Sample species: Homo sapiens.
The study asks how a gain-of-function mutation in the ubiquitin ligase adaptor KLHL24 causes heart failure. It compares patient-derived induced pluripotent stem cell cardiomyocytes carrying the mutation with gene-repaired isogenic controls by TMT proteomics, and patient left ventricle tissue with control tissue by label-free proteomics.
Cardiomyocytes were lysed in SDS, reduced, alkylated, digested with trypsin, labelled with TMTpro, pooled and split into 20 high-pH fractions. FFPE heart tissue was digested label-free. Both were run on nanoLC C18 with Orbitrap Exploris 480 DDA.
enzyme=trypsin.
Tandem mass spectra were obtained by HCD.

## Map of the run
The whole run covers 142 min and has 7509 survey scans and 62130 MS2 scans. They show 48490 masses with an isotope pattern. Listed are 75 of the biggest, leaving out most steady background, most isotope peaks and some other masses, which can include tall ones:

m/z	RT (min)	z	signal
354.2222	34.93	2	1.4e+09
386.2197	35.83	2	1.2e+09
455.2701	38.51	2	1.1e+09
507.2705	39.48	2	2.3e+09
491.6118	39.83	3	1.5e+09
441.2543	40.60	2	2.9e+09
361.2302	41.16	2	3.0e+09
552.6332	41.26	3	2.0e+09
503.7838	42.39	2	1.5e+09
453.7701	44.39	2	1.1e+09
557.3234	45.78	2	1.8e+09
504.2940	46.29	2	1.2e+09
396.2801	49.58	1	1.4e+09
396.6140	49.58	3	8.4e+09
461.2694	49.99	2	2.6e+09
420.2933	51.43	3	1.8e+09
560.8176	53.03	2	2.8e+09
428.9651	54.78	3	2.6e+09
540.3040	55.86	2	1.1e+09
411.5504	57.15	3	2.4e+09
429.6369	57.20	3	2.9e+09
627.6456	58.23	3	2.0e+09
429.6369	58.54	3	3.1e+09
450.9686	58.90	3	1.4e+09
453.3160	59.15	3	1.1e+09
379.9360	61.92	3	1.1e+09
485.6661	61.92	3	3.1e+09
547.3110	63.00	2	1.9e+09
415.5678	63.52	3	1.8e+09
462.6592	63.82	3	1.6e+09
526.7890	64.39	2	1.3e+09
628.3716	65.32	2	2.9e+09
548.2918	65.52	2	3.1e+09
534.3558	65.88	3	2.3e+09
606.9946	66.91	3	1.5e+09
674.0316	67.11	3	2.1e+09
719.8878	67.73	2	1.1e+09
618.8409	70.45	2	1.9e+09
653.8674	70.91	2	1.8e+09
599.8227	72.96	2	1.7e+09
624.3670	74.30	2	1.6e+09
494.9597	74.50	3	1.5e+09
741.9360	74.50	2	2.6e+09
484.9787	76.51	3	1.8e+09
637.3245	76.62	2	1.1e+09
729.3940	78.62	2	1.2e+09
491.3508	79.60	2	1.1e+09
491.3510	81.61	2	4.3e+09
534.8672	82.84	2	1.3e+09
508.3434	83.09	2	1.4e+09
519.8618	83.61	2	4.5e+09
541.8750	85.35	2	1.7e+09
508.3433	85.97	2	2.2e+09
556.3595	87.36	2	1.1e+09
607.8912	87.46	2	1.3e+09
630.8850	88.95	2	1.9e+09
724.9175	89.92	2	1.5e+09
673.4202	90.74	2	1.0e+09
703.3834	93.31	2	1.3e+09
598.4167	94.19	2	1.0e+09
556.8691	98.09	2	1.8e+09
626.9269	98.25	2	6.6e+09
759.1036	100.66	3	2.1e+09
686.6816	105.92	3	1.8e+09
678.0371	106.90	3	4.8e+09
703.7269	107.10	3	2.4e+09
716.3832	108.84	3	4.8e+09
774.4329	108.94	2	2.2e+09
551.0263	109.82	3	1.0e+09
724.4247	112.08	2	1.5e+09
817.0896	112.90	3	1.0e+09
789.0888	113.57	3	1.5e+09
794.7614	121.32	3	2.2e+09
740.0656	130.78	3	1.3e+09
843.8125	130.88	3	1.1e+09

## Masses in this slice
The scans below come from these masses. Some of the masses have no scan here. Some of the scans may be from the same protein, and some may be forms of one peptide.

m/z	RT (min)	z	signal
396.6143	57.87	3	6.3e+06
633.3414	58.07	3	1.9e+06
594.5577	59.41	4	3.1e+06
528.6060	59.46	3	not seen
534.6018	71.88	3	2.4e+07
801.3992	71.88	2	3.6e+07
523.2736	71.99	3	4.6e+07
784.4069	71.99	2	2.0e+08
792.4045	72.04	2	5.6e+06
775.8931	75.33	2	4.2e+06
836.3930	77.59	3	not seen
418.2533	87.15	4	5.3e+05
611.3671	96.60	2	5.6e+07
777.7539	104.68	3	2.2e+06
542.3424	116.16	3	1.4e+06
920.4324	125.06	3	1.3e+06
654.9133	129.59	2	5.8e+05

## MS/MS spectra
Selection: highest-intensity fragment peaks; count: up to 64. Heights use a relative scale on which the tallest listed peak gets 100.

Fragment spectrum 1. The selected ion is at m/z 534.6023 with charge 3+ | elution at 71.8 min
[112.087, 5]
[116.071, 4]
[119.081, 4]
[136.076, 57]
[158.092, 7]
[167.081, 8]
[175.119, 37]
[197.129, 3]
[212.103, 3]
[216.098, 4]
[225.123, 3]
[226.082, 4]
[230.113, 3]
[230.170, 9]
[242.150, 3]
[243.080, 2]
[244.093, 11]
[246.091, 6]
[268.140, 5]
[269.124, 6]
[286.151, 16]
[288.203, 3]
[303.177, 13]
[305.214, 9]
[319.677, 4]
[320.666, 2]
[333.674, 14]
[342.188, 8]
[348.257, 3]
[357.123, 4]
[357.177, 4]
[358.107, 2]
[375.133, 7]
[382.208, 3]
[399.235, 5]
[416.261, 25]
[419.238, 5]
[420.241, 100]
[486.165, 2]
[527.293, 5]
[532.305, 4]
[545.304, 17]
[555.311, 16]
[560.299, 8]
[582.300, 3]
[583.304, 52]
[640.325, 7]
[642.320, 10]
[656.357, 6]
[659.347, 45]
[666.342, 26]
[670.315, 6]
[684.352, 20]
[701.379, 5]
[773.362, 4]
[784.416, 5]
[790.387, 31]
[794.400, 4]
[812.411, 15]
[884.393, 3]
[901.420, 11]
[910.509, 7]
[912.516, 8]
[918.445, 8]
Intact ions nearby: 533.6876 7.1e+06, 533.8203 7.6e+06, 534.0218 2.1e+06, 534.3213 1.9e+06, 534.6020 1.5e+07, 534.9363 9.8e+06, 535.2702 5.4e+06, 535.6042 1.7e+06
Annotation: y1 +R (175.119), y2 +Q (303.177), y3 +L (416.261), y4 +E (545.304), y5 +N (659.347), y6 +M (790.387), y7 +Q (918.445), b1 +(tmtpro)-D (420.241), b2 +Y (583.304), b3 +T (684.352), b4 +Q (812.411), y1-NH3 (158.092), y2-NH3 (286.151), y3-NH3 (399.235), y4-H2O (527.293), y5-NH3 (642.320), y6-NH3 (773.362), y7-NH3 (901.420), b3-H2O (666.342), b4-H2O (794.400), a2 (555.311), a3 (656.357), a4 (784.416), internal-TQ-H2O (212.103), internal-NE-CO (216.098), internal-NE-H2O (226.082), internal-TQ (230.113), internal-LQ (242.150), internal-NE (244.093), internal-MN (246.091), internal-MNE-H2O (357.123), internal-NEL (357.177), internal-MNE (375.133), imm(R-NH3) (112.087), imm(Y) (136.076), whole tag (305.214)
First choice: (tmtpro)-DYTQMNELQR 99%

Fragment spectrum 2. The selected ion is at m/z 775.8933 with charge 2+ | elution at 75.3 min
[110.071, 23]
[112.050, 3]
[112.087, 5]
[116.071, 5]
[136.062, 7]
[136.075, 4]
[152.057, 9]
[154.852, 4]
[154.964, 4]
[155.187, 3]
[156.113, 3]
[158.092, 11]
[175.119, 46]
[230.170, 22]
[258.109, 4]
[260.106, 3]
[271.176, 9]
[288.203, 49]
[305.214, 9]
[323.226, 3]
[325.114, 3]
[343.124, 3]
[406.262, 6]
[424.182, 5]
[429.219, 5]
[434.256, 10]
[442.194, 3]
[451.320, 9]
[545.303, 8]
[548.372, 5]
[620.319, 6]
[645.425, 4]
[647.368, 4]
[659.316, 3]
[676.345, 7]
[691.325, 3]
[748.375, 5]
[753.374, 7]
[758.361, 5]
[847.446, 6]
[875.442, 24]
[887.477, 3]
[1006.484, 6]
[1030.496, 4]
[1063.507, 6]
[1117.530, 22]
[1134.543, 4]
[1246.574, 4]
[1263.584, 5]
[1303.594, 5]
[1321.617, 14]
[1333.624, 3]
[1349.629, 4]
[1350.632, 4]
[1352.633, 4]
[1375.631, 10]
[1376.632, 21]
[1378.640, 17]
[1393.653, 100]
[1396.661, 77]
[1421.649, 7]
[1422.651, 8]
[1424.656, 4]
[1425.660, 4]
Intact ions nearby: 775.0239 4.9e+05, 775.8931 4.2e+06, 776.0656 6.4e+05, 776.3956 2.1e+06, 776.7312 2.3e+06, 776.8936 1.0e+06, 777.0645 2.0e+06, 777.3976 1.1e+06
Annotation: y1 +R (175.119), y2 +L (288.203), y5 +GAE (545.303), y6 +M (676.345), y10 (1030.496), y11 +S (1117.530), b1 +(tmtpro)-E (434.256), b6 (875.442), b7 +M (1006.484), b8 +G (1063.507), b9 +A (1134.543), b10 +E (1263.584), y1-NH3 (158.092), y2-NH3 (271.176), y6-NH3 (659.316), b5-H2O (758.361), a1 (406.262), a6 (847.446), internal-GAE (258.109), internal-MGA (260.106), internal-SN(-nh3)GT (343.124), imm(R-NH3) (112.087), whole tag (305.214)
First choice: (tmtpro)-ESN(-nh3)GTVMGAELR 70%

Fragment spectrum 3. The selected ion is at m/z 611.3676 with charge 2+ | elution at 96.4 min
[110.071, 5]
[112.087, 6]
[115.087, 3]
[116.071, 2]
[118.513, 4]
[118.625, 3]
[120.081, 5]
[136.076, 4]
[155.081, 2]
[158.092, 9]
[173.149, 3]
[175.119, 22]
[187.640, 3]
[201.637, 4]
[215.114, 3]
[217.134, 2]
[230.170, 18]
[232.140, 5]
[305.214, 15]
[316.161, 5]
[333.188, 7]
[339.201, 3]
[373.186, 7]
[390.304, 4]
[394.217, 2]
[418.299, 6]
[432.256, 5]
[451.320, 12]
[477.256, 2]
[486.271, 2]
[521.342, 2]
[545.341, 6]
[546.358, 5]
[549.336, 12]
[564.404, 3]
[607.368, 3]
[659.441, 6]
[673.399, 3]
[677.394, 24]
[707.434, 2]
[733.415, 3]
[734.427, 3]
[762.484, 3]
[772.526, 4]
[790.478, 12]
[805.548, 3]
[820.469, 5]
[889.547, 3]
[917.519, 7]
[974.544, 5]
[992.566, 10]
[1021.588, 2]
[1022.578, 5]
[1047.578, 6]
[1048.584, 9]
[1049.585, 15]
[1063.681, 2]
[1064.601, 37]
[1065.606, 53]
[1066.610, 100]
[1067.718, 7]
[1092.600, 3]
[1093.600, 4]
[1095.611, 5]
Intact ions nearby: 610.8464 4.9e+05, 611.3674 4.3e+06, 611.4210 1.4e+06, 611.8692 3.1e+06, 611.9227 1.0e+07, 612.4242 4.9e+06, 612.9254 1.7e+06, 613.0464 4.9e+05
Annotation: y1 +R (175.119), y2 +G (232.140), y3 +T (333.188), y4 +V (432.256), y5 +L (545.341), y6 +Q (673.399), y7 +F (820.469), b2 +(tmtpro)-PF (549.336), b3 +Q (677.394), b4 +L (790.478), b5 +V (889.547), y1-NH3 (158.092), y2-NH3 (215.114), y3-NH3 (316.161), a2 (521.342), a4 (762.484), imm(R-NH3) (112.087), imm(F) (120.081), whole tag (305.214)
First choice: (tmtpro)-PFQLVTGR 90%

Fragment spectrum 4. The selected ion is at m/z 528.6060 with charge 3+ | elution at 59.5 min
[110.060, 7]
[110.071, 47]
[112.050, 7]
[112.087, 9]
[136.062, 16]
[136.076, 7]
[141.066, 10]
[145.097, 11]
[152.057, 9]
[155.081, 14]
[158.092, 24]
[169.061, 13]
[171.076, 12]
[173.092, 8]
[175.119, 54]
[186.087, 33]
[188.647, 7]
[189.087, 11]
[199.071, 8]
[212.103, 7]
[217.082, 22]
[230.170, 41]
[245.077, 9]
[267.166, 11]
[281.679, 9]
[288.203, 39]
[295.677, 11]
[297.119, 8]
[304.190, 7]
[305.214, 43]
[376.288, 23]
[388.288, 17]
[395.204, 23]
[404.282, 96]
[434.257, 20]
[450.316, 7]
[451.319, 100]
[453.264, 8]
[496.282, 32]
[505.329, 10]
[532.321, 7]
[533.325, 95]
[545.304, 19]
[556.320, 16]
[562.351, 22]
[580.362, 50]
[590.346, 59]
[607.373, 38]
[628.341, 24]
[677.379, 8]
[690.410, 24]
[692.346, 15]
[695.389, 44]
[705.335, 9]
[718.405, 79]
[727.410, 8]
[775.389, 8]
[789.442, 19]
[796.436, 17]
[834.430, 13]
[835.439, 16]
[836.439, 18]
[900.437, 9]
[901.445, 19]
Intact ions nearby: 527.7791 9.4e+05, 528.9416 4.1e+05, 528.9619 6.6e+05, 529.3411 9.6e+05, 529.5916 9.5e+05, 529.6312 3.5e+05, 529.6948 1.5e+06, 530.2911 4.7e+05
Annotation: y1 +R (175.119), y2 +L (288.203), y5 +GAE (545.304), b1 +(tmtpro)-E (434.257), b4 +SNG (692.346), y1-NH3 (158.092), y6-CH4SO (628.341), y7-CH4SO (727.410), b5-H2O (775.389), imm(R-NH3) (112.087), whole tag (305.214)
First choice: (tmtpro)-ESNGTVM(ox)GAELR 90%
Further peaks fit a co-eluting peptide: (tmtpro)-VEGQATDEK(tmtpro), 3+, precursor 528.96. Ions: y1 (451.319), b2 (533.325), y2 (580.362), b3 (590.346), y3 (695.389), b4 (718.405), b5 (789.442), y4 (796.436)

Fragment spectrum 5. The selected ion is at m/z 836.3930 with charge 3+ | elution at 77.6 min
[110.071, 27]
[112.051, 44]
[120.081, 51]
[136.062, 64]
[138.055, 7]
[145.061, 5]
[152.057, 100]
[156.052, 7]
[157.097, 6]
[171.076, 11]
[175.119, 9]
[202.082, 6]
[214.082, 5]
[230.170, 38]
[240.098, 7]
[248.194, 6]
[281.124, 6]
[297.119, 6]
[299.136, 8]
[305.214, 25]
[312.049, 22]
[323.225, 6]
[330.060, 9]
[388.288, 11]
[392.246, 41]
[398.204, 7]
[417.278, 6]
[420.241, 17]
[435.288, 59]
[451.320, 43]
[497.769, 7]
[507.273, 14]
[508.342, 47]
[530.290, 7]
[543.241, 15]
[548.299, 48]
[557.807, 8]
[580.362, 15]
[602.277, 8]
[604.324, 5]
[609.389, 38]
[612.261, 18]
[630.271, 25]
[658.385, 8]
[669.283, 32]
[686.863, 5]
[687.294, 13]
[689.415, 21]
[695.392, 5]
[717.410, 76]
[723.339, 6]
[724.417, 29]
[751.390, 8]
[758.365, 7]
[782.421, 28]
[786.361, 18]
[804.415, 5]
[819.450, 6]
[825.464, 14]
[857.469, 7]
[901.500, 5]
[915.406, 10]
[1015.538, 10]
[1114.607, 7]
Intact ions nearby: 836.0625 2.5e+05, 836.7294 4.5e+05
Annotation: y1 +K(tmtpro) (451.320), y2 +G (508.342), y3 +T (609.389), y4 +D (724.417), y5 +T (825.464), b1 +(tmtpro)-S (392.246), b2 +C(triox) (543.241), b3 +S (630.271), b4 +G (687.294), b5 +V (786.361), b6 +E (915.406), b3-H2O (612.261), b4-H2O (669.283), a3 (602.277), a5 (758.365), imm(F) (120.081), whole tag (305.214)
First choice: (tmtpro)-SC(triox)SGVEFSTSGSSNTDTGK(tmtpro) 90%

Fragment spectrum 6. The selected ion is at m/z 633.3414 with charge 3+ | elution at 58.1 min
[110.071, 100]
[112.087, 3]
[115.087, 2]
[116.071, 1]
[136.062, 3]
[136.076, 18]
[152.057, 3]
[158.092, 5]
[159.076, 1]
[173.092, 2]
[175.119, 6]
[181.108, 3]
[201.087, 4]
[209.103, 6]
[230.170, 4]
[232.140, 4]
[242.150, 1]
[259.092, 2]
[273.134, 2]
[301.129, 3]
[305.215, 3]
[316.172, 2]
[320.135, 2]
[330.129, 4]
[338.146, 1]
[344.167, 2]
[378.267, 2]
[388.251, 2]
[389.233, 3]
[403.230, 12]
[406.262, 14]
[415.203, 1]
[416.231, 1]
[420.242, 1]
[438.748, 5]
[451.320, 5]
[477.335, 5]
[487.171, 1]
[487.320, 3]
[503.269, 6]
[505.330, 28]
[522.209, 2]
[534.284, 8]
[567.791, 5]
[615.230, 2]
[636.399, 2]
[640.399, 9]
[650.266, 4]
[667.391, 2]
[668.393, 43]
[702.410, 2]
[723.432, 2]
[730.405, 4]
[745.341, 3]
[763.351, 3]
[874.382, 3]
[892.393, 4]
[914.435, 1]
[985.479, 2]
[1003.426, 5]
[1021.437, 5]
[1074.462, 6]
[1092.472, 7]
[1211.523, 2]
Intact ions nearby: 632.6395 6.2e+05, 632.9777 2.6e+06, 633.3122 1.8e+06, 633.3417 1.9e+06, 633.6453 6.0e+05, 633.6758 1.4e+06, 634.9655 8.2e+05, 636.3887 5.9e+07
Annotation: y1 +K(tmtpro) (451.320), y3 +GQ (636.399), y4 +S (723.432), b1 +(tmtpro)-D (420.242), b3 +GG (534.284), b5 +PV (730.405), a5 (702.410), whole tag (305.215)
First choice: (tmtpro)-DGGPVTSQESGQK(tmtpro) 90%

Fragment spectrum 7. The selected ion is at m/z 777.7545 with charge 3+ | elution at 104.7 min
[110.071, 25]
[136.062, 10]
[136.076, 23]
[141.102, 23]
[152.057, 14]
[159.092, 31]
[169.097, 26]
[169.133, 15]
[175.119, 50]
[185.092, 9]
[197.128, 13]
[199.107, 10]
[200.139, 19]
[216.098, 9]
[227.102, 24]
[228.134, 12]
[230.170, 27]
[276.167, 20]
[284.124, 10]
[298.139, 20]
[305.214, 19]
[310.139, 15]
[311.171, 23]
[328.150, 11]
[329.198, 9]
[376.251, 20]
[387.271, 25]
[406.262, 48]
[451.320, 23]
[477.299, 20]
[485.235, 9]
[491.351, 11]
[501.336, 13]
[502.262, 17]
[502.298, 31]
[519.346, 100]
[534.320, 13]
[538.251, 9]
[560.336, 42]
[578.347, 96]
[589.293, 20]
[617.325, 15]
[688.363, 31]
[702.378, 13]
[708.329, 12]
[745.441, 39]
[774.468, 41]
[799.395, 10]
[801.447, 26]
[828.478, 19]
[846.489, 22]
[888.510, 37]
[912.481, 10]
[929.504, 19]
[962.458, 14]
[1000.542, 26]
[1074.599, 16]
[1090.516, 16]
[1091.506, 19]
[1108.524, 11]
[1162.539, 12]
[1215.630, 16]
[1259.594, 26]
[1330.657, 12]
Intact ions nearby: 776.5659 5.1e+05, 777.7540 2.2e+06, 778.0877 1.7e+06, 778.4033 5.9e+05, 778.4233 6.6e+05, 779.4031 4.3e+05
Annotation: y1 +R (175.119), y3 +VL (387.271), y4 +D (502.298), y5 +D (617.325), y6 +A (688.363), y7 +L (801.447), y8 +Q (929.504), y9 +A (1000.542), y11 +SQ (1215.630), y12 +D (1330.657), b1 +(tmtpro)-A (376.251), b2 +T (477.299), b3 +T (578.347), b5 +PV (774.468), b6 +N (888.510), y8-NH3 (912.481), b3-H2O (560.336), internal-PVN (311.171), whole tag (305.214)
First choice: (tmtpro)-ATTPVNIDSQAQLADDVLR 99%

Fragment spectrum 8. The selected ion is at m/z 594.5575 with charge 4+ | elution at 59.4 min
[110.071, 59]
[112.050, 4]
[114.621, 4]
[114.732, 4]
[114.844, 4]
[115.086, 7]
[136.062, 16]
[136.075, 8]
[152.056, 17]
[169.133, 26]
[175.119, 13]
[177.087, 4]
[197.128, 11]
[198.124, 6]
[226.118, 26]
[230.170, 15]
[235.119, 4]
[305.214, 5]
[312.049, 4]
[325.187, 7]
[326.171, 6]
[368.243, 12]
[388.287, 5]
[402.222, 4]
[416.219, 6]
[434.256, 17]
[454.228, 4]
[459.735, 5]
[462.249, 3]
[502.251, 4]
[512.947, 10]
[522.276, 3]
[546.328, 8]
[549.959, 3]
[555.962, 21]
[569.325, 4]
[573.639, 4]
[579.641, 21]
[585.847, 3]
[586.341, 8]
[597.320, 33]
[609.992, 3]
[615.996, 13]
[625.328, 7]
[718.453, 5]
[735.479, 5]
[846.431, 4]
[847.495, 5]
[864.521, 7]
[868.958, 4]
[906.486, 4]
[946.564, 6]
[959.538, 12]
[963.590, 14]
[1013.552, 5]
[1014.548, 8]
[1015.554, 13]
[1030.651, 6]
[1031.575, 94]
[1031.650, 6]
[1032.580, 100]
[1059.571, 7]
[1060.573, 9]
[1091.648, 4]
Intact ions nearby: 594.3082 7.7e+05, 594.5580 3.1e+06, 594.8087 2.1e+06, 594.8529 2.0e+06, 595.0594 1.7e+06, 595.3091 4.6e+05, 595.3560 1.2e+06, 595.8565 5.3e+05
Annotation: y2 +SA (177.087), y5 +PVE (502.251), b1 +(tmtpro)-E (434.256), b2 +Y (597.320), b4 2+ +PH (416.219), b5 2+ +S (459.735), b8 3+ +AK(tmtpro)D (512.947), b9 3+ +E (555.962), b10 2+ +A (868.958), b10 3+ (579.641), b11 3+ +H (625.328), a2 (569.325), internal-PVE (326.171), imm(H) (110.071), imm(Y) (136.075), whole tag (305.214)
First choice: (tmtpro)-EYPHSAK(tmtpro)DEAHPVESA 99%

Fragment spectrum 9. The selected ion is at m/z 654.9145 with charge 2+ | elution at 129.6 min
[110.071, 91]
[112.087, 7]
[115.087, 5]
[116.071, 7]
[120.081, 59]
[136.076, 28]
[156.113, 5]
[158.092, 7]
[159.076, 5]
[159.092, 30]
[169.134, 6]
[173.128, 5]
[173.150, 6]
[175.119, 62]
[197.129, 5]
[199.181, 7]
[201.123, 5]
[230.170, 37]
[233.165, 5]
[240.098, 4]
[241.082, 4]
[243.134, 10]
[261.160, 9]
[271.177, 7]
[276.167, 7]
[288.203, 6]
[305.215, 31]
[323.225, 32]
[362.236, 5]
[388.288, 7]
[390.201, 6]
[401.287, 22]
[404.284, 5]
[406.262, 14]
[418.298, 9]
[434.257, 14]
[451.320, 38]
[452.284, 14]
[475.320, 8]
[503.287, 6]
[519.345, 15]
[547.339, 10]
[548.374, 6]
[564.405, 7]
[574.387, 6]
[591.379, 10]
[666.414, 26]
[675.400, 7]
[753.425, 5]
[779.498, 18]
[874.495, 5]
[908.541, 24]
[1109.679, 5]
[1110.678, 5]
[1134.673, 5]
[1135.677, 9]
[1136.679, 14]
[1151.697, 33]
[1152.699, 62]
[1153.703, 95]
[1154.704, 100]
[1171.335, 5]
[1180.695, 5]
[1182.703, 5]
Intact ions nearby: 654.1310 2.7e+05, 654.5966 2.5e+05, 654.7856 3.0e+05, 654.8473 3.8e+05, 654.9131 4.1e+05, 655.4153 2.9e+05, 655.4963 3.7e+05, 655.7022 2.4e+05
Annotation: y1 +R (175.119), y2 +I (288.203), y3 +L (401.287), y7 2+ (452.284), b1 +(tmtpro)-T (406.262), b2 +L (519.345), b3 +F (666.414), b4 +L (779.498), b5 +E (908.541), y1-NH3 (158.092), y2-NH3 (271.177), internal-FLE (390.201), internal-LFLE (503.287), imm(R-NH3) (112.087), imm(F) (120.081), whole tag (305.215)
First choice: (tmtpro)-TLFLELIR 99%

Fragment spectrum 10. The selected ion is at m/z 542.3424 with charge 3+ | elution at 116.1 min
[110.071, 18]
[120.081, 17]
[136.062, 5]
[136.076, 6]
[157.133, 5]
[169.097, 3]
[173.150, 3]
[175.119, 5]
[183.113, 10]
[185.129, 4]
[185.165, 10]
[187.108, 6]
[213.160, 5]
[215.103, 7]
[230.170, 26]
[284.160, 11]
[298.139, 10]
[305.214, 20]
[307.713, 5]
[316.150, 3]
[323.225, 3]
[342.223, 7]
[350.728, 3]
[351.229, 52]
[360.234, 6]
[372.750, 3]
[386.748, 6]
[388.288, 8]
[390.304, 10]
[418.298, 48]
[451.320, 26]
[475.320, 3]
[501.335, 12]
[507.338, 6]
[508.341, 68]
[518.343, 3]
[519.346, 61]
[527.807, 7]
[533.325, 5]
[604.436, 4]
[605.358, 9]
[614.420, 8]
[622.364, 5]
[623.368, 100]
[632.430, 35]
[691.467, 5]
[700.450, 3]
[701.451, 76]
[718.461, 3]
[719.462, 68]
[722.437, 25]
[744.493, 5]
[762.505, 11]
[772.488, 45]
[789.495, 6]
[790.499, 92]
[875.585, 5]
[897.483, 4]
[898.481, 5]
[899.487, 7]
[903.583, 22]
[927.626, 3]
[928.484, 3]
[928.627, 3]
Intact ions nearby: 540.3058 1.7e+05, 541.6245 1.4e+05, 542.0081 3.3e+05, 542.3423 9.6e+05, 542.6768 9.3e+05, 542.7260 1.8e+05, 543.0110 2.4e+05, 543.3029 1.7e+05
Annotation: y1 +K(tmtpro) (451.320), y2 +G (508.341), y3 +D (623.368), y4 +V (722.437), b1 +(tmtpro)-L (418.298), b2 +T (519.346), b3 +L (632.430), b4 +S (719.462), b5 +A (790.499), b6 +L (903.583), y3-H2O (605.358), b2-H2O (501.335), b3-H2O (614.420), b4-H2O (701.451), b5-H2O (772.488), a1 (390.304), a3 (604.436), a4 (691.467), a5 (762.505), a6 (875.585), internal-AL-CO (157.133), internal-AL (185.129), internal-LV-CO (185.165), internal-VD-CO (187.108), internal-LV (213.160), internal-VD (215.103), whole tag (305.214)
First choice: (tmtpro)-LTLSALVDGK(tmtpro) 99%

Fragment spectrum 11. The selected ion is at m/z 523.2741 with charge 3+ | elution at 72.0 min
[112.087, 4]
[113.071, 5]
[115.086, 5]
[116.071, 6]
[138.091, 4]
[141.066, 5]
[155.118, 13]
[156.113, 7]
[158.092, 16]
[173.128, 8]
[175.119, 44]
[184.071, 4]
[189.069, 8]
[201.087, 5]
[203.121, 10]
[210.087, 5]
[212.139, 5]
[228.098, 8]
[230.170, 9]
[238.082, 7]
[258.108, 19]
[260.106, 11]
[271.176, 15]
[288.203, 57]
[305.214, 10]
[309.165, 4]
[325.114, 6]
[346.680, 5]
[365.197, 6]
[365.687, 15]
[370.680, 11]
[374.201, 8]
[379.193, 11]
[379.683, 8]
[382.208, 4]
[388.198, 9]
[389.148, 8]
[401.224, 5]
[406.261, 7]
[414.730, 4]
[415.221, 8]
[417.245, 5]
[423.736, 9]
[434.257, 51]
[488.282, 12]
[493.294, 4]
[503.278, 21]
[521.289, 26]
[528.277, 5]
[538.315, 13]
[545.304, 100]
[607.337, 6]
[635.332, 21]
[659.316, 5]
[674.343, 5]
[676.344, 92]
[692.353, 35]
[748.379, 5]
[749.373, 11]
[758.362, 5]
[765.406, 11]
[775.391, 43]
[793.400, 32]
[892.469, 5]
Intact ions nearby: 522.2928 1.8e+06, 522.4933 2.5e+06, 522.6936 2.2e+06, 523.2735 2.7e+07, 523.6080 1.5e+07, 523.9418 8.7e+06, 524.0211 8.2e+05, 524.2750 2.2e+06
Relative to scan 4, the neutral mass is about 16.00 Da lighter. Shared peaks include that scan's b1, b4, y1, y2 and y5.
Annotation: y1 +R (175.119), y2 +L (288.203), y3 +E (417.245), y4 +A (488.282), y5 +G (545.304), y6 +M (676.344), b1 +(tmtpro)-E (434.257), b2 +S (521.289), b3 +N (635.332), b4 +G (692.353), b5 +T (793.400), b6 +V (892.469), y1-NH3 (158.092), y2-NH3 (271.176), y5-NH3 (528.277), y6-NH3 (659.316), b2-H2O (503.278), b4-H2O (674.343), b5-H2O (775.391), a1 (406.261), a2 (493.294), a3 (607.337), a5 (765.406), internal-MG (189.069), internal-AE (201.087), internal-GAE (258.108), internal-MGA (260.106), internal-MGAE (389.148), imm(R-NH3) (112.087), whole tag (305.214)
First choice: (tmtpro)-ESNGTVMGAELR 99%

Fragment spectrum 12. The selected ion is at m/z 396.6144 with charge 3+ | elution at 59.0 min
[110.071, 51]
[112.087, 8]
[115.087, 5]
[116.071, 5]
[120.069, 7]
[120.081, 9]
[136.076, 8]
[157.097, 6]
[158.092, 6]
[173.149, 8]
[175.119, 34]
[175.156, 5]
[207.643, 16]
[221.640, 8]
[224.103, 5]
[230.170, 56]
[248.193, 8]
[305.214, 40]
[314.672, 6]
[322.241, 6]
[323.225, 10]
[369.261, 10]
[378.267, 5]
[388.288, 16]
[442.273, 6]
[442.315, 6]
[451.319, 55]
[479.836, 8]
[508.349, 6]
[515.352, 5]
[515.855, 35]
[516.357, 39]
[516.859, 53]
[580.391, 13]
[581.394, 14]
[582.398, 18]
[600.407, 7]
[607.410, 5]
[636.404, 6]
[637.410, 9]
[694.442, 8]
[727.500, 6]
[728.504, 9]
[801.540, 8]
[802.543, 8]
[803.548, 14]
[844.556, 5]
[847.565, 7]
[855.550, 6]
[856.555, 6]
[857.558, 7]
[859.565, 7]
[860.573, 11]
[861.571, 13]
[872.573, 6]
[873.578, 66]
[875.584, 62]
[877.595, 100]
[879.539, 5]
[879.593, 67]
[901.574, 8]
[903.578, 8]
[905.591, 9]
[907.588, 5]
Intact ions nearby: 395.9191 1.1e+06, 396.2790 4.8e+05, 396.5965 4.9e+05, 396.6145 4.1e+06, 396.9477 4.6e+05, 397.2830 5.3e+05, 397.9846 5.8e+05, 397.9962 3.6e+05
Annotation: none
First choice: none found

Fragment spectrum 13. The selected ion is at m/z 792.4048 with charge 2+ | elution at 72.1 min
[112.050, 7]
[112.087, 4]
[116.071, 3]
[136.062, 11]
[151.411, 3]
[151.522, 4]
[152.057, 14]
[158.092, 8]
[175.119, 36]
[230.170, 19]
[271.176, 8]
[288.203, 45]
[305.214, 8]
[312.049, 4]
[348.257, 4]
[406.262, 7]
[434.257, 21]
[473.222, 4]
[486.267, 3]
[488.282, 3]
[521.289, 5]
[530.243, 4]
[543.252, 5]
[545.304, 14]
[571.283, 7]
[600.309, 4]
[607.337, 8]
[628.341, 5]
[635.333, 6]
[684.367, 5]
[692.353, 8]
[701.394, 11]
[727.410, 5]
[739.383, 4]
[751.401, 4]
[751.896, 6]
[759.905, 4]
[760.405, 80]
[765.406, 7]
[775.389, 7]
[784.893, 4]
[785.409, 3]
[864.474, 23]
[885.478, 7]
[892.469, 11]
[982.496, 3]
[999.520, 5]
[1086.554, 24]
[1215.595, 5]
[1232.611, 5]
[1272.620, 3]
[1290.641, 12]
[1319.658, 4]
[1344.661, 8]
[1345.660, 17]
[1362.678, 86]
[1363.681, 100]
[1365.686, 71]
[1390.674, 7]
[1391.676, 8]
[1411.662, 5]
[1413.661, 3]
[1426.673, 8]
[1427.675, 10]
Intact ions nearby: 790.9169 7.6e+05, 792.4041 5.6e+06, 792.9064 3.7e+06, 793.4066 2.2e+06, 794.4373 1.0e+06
Same neutral mass as scan 4, in a different charge state, but 13 min later. Shared peaks include that scan's b1, b4, y1, y2 and y5.
Annotation: y1 +R (175.119), y2 +L (288.203), y4 +AE (488.282), y5 +G (545.304), b1 +(tmtpro)-E (434.257), b2 +S (521.289), b3 +N (635.333), b4 +G (692.353), b6 +TV (892.469), y1-NH3 (158.092), y2-NH3 (271.176), y6-CH4SO (628.341), y7-CH4SO (727.410), y9-CH4SO (885.478), y10-CH4SO (999.520), y11-CH4SO (1086.554), b5-H2O (775.389), b10-CH4SO (1232.611), b11-H2O (1391.676), a1 (406.262), a3 (607.337), a6 (864.474), p-CH4SO 2+ (760.405), imm(R-NH3) (112.087), whole tag (305.214)
First choice: (tmtpro)-ESNGTVM(ox)GAELR 99%

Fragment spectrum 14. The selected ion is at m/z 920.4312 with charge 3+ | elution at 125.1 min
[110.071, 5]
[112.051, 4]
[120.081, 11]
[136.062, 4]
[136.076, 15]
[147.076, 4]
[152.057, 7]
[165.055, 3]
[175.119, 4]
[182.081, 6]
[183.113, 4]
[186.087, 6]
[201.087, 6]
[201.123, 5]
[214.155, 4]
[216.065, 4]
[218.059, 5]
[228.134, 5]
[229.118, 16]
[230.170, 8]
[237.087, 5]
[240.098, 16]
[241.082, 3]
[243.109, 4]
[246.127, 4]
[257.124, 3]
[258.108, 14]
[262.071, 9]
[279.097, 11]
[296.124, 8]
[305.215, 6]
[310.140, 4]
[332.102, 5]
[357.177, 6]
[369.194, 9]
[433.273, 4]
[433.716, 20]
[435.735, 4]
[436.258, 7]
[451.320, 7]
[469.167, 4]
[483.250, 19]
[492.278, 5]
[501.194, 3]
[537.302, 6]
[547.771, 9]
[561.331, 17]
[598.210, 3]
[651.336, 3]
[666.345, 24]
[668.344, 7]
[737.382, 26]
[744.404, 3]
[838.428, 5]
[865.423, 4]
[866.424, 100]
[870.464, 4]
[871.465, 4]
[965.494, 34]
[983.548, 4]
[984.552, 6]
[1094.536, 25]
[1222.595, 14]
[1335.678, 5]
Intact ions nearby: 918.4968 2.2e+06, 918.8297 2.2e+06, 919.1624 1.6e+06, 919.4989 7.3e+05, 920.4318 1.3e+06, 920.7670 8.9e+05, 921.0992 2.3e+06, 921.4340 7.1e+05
Annotation: y1 +Y (182.081), y2 +N (296.124), b1 +(tmtpro)-M (436.258), b2 +T (537.302), b3 +E (666.345), b4 +A (737.382), b5 +E (866.424), b6 +V (965.494), b7 +E (1094.536), b8 +Q (1222.595), b9 +L (1335.678), y2-NH3 (279.097), a5 (838.428), internal-GQ (186.087), internal-EA (201.087), internal-EV-CO (201.123), internal-GC(cam) (218.059), internal-IN (228.134), internal-EV (229.118), internal-EQ-H2O (240.098), internal-ANG (243.109), internal-AGQ (257.124), internal-EQ (258.108), internal-NGC(cam) (332.102), internal-VEQ (357.177), imm(Y) (136.076), whole tag (305.215)
First choice: (tmtpro)-MTEAEVEQLLAGQEDANGC(cam)INY 99%

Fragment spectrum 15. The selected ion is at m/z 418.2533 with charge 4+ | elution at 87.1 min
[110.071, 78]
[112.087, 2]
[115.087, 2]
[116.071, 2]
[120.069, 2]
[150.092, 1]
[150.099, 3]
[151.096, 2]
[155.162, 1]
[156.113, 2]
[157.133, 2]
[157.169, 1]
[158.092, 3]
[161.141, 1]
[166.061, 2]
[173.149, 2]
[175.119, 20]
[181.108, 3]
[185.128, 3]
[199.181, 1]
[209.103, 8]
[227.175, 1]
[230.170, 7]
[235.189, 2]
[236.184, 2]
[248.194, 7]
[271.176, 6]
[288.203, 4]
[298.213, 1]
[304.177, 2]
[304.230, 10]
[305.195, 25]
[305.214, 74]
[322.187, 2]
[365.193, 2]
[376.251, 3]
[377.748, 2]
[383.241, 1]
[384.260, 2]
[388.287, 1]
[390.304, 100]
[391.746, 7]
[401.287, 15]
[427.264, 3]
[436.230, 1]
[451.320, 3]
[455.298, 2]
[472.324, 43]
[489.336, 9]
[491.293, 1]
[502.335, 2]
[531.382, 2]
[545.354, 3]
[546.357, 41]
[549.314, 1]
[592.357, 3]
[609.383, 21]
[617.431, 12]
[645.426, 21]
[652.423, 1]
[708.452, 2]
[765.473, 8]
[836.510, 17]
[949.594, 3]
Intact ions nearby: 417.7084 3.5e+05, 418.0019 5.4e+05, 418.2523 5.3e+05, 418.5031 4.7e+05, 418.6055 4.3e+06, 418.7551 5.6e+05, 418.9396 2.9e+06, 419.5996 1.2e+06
Annotation: none
First choice: not identified
Some peaks fit a peptide that may have been co-isolated: (tmtpro)-LAGVHALLR, 3+, precursor 418.60. Ions: y1 (175.119), y2 (288.203), y3 (401.287), y4 (472.324), b2 (489.336), b3 (546.357), y5 (609.383), b4 (645.426), y6 (708.452), y7 (765.473), y8 (836.510)

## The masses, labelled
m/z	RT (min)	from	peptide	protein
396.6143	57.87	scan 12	unknown	-
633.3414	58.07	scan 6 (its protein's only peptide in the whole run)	(tmtpro)-DGGPVTSQESGQK(tmtpro)	FANCD2 (rests on one peptide)
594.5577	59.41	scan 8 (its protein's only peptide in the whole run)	(tmtpro)-EYPHSAK(tmtpro)DEAHPVESA	RNF145 (rests on one peptide)
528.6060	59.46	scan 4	(tmtpro)-ESNGTVM(ox)GAELR	MYL4
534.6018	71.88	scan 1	(tmtpro)-DYTQMNELQR	GPX1
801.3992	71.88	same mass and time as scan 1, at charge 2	(tmtpro)-DYTQMNELQR	GPX1
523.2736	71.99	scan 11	(tmtpro)-ESNGTVMGAELR	MYL4
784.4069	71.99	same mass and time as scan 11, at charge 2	(tmtpro)-ESNGTVMGAELR	MYL4
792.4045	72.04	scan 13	(tmtpro)-ESNGTVM(ox)GAELR	MYL4
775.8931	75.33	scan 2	(tmtpro)-ESN(-nh3)GTVMGAELR (uncertain)	MYL4, if the peptide is right
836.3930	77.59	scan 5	(tmtpro)-SC(triox)SGVEFSTSGSSNTDTGK(tmtpro)	VDAC2
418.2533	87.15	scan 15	unknown	-
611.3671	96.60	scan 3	(tmtpro)-PFQLVTGR	-
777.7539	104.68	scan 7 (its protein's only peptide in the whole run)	(tmtpro)-ATTPVNIDSQAQLADDVLR	RGS12 (rests on one peptide)
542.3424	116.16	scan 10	(tmtpro)-LTLSALVDGK(tmtpro)	VDAC2
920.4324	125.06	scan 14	(tmtpro)-MTEAEVEQLLAGQEDANGC(cam)INY	MYL4
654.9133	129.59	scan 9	(tmtpro)-TLFLELIR	TOE1

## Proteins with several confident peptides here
- Scans 4, 11, 13 and 14: 2 peptides of Myosin light chain 4 (MYL4, P12829). These scans cover residues 145-156 and 166-187 of its 197 residues. Scan 2 may belong here too.
- Scans 5 and 10: 2 peptides of Non-selective voltage-gated ion channel VDAC2 (VDAC2, P45880). These scans cover residues 46-64 and 268-277 of its 294 residues.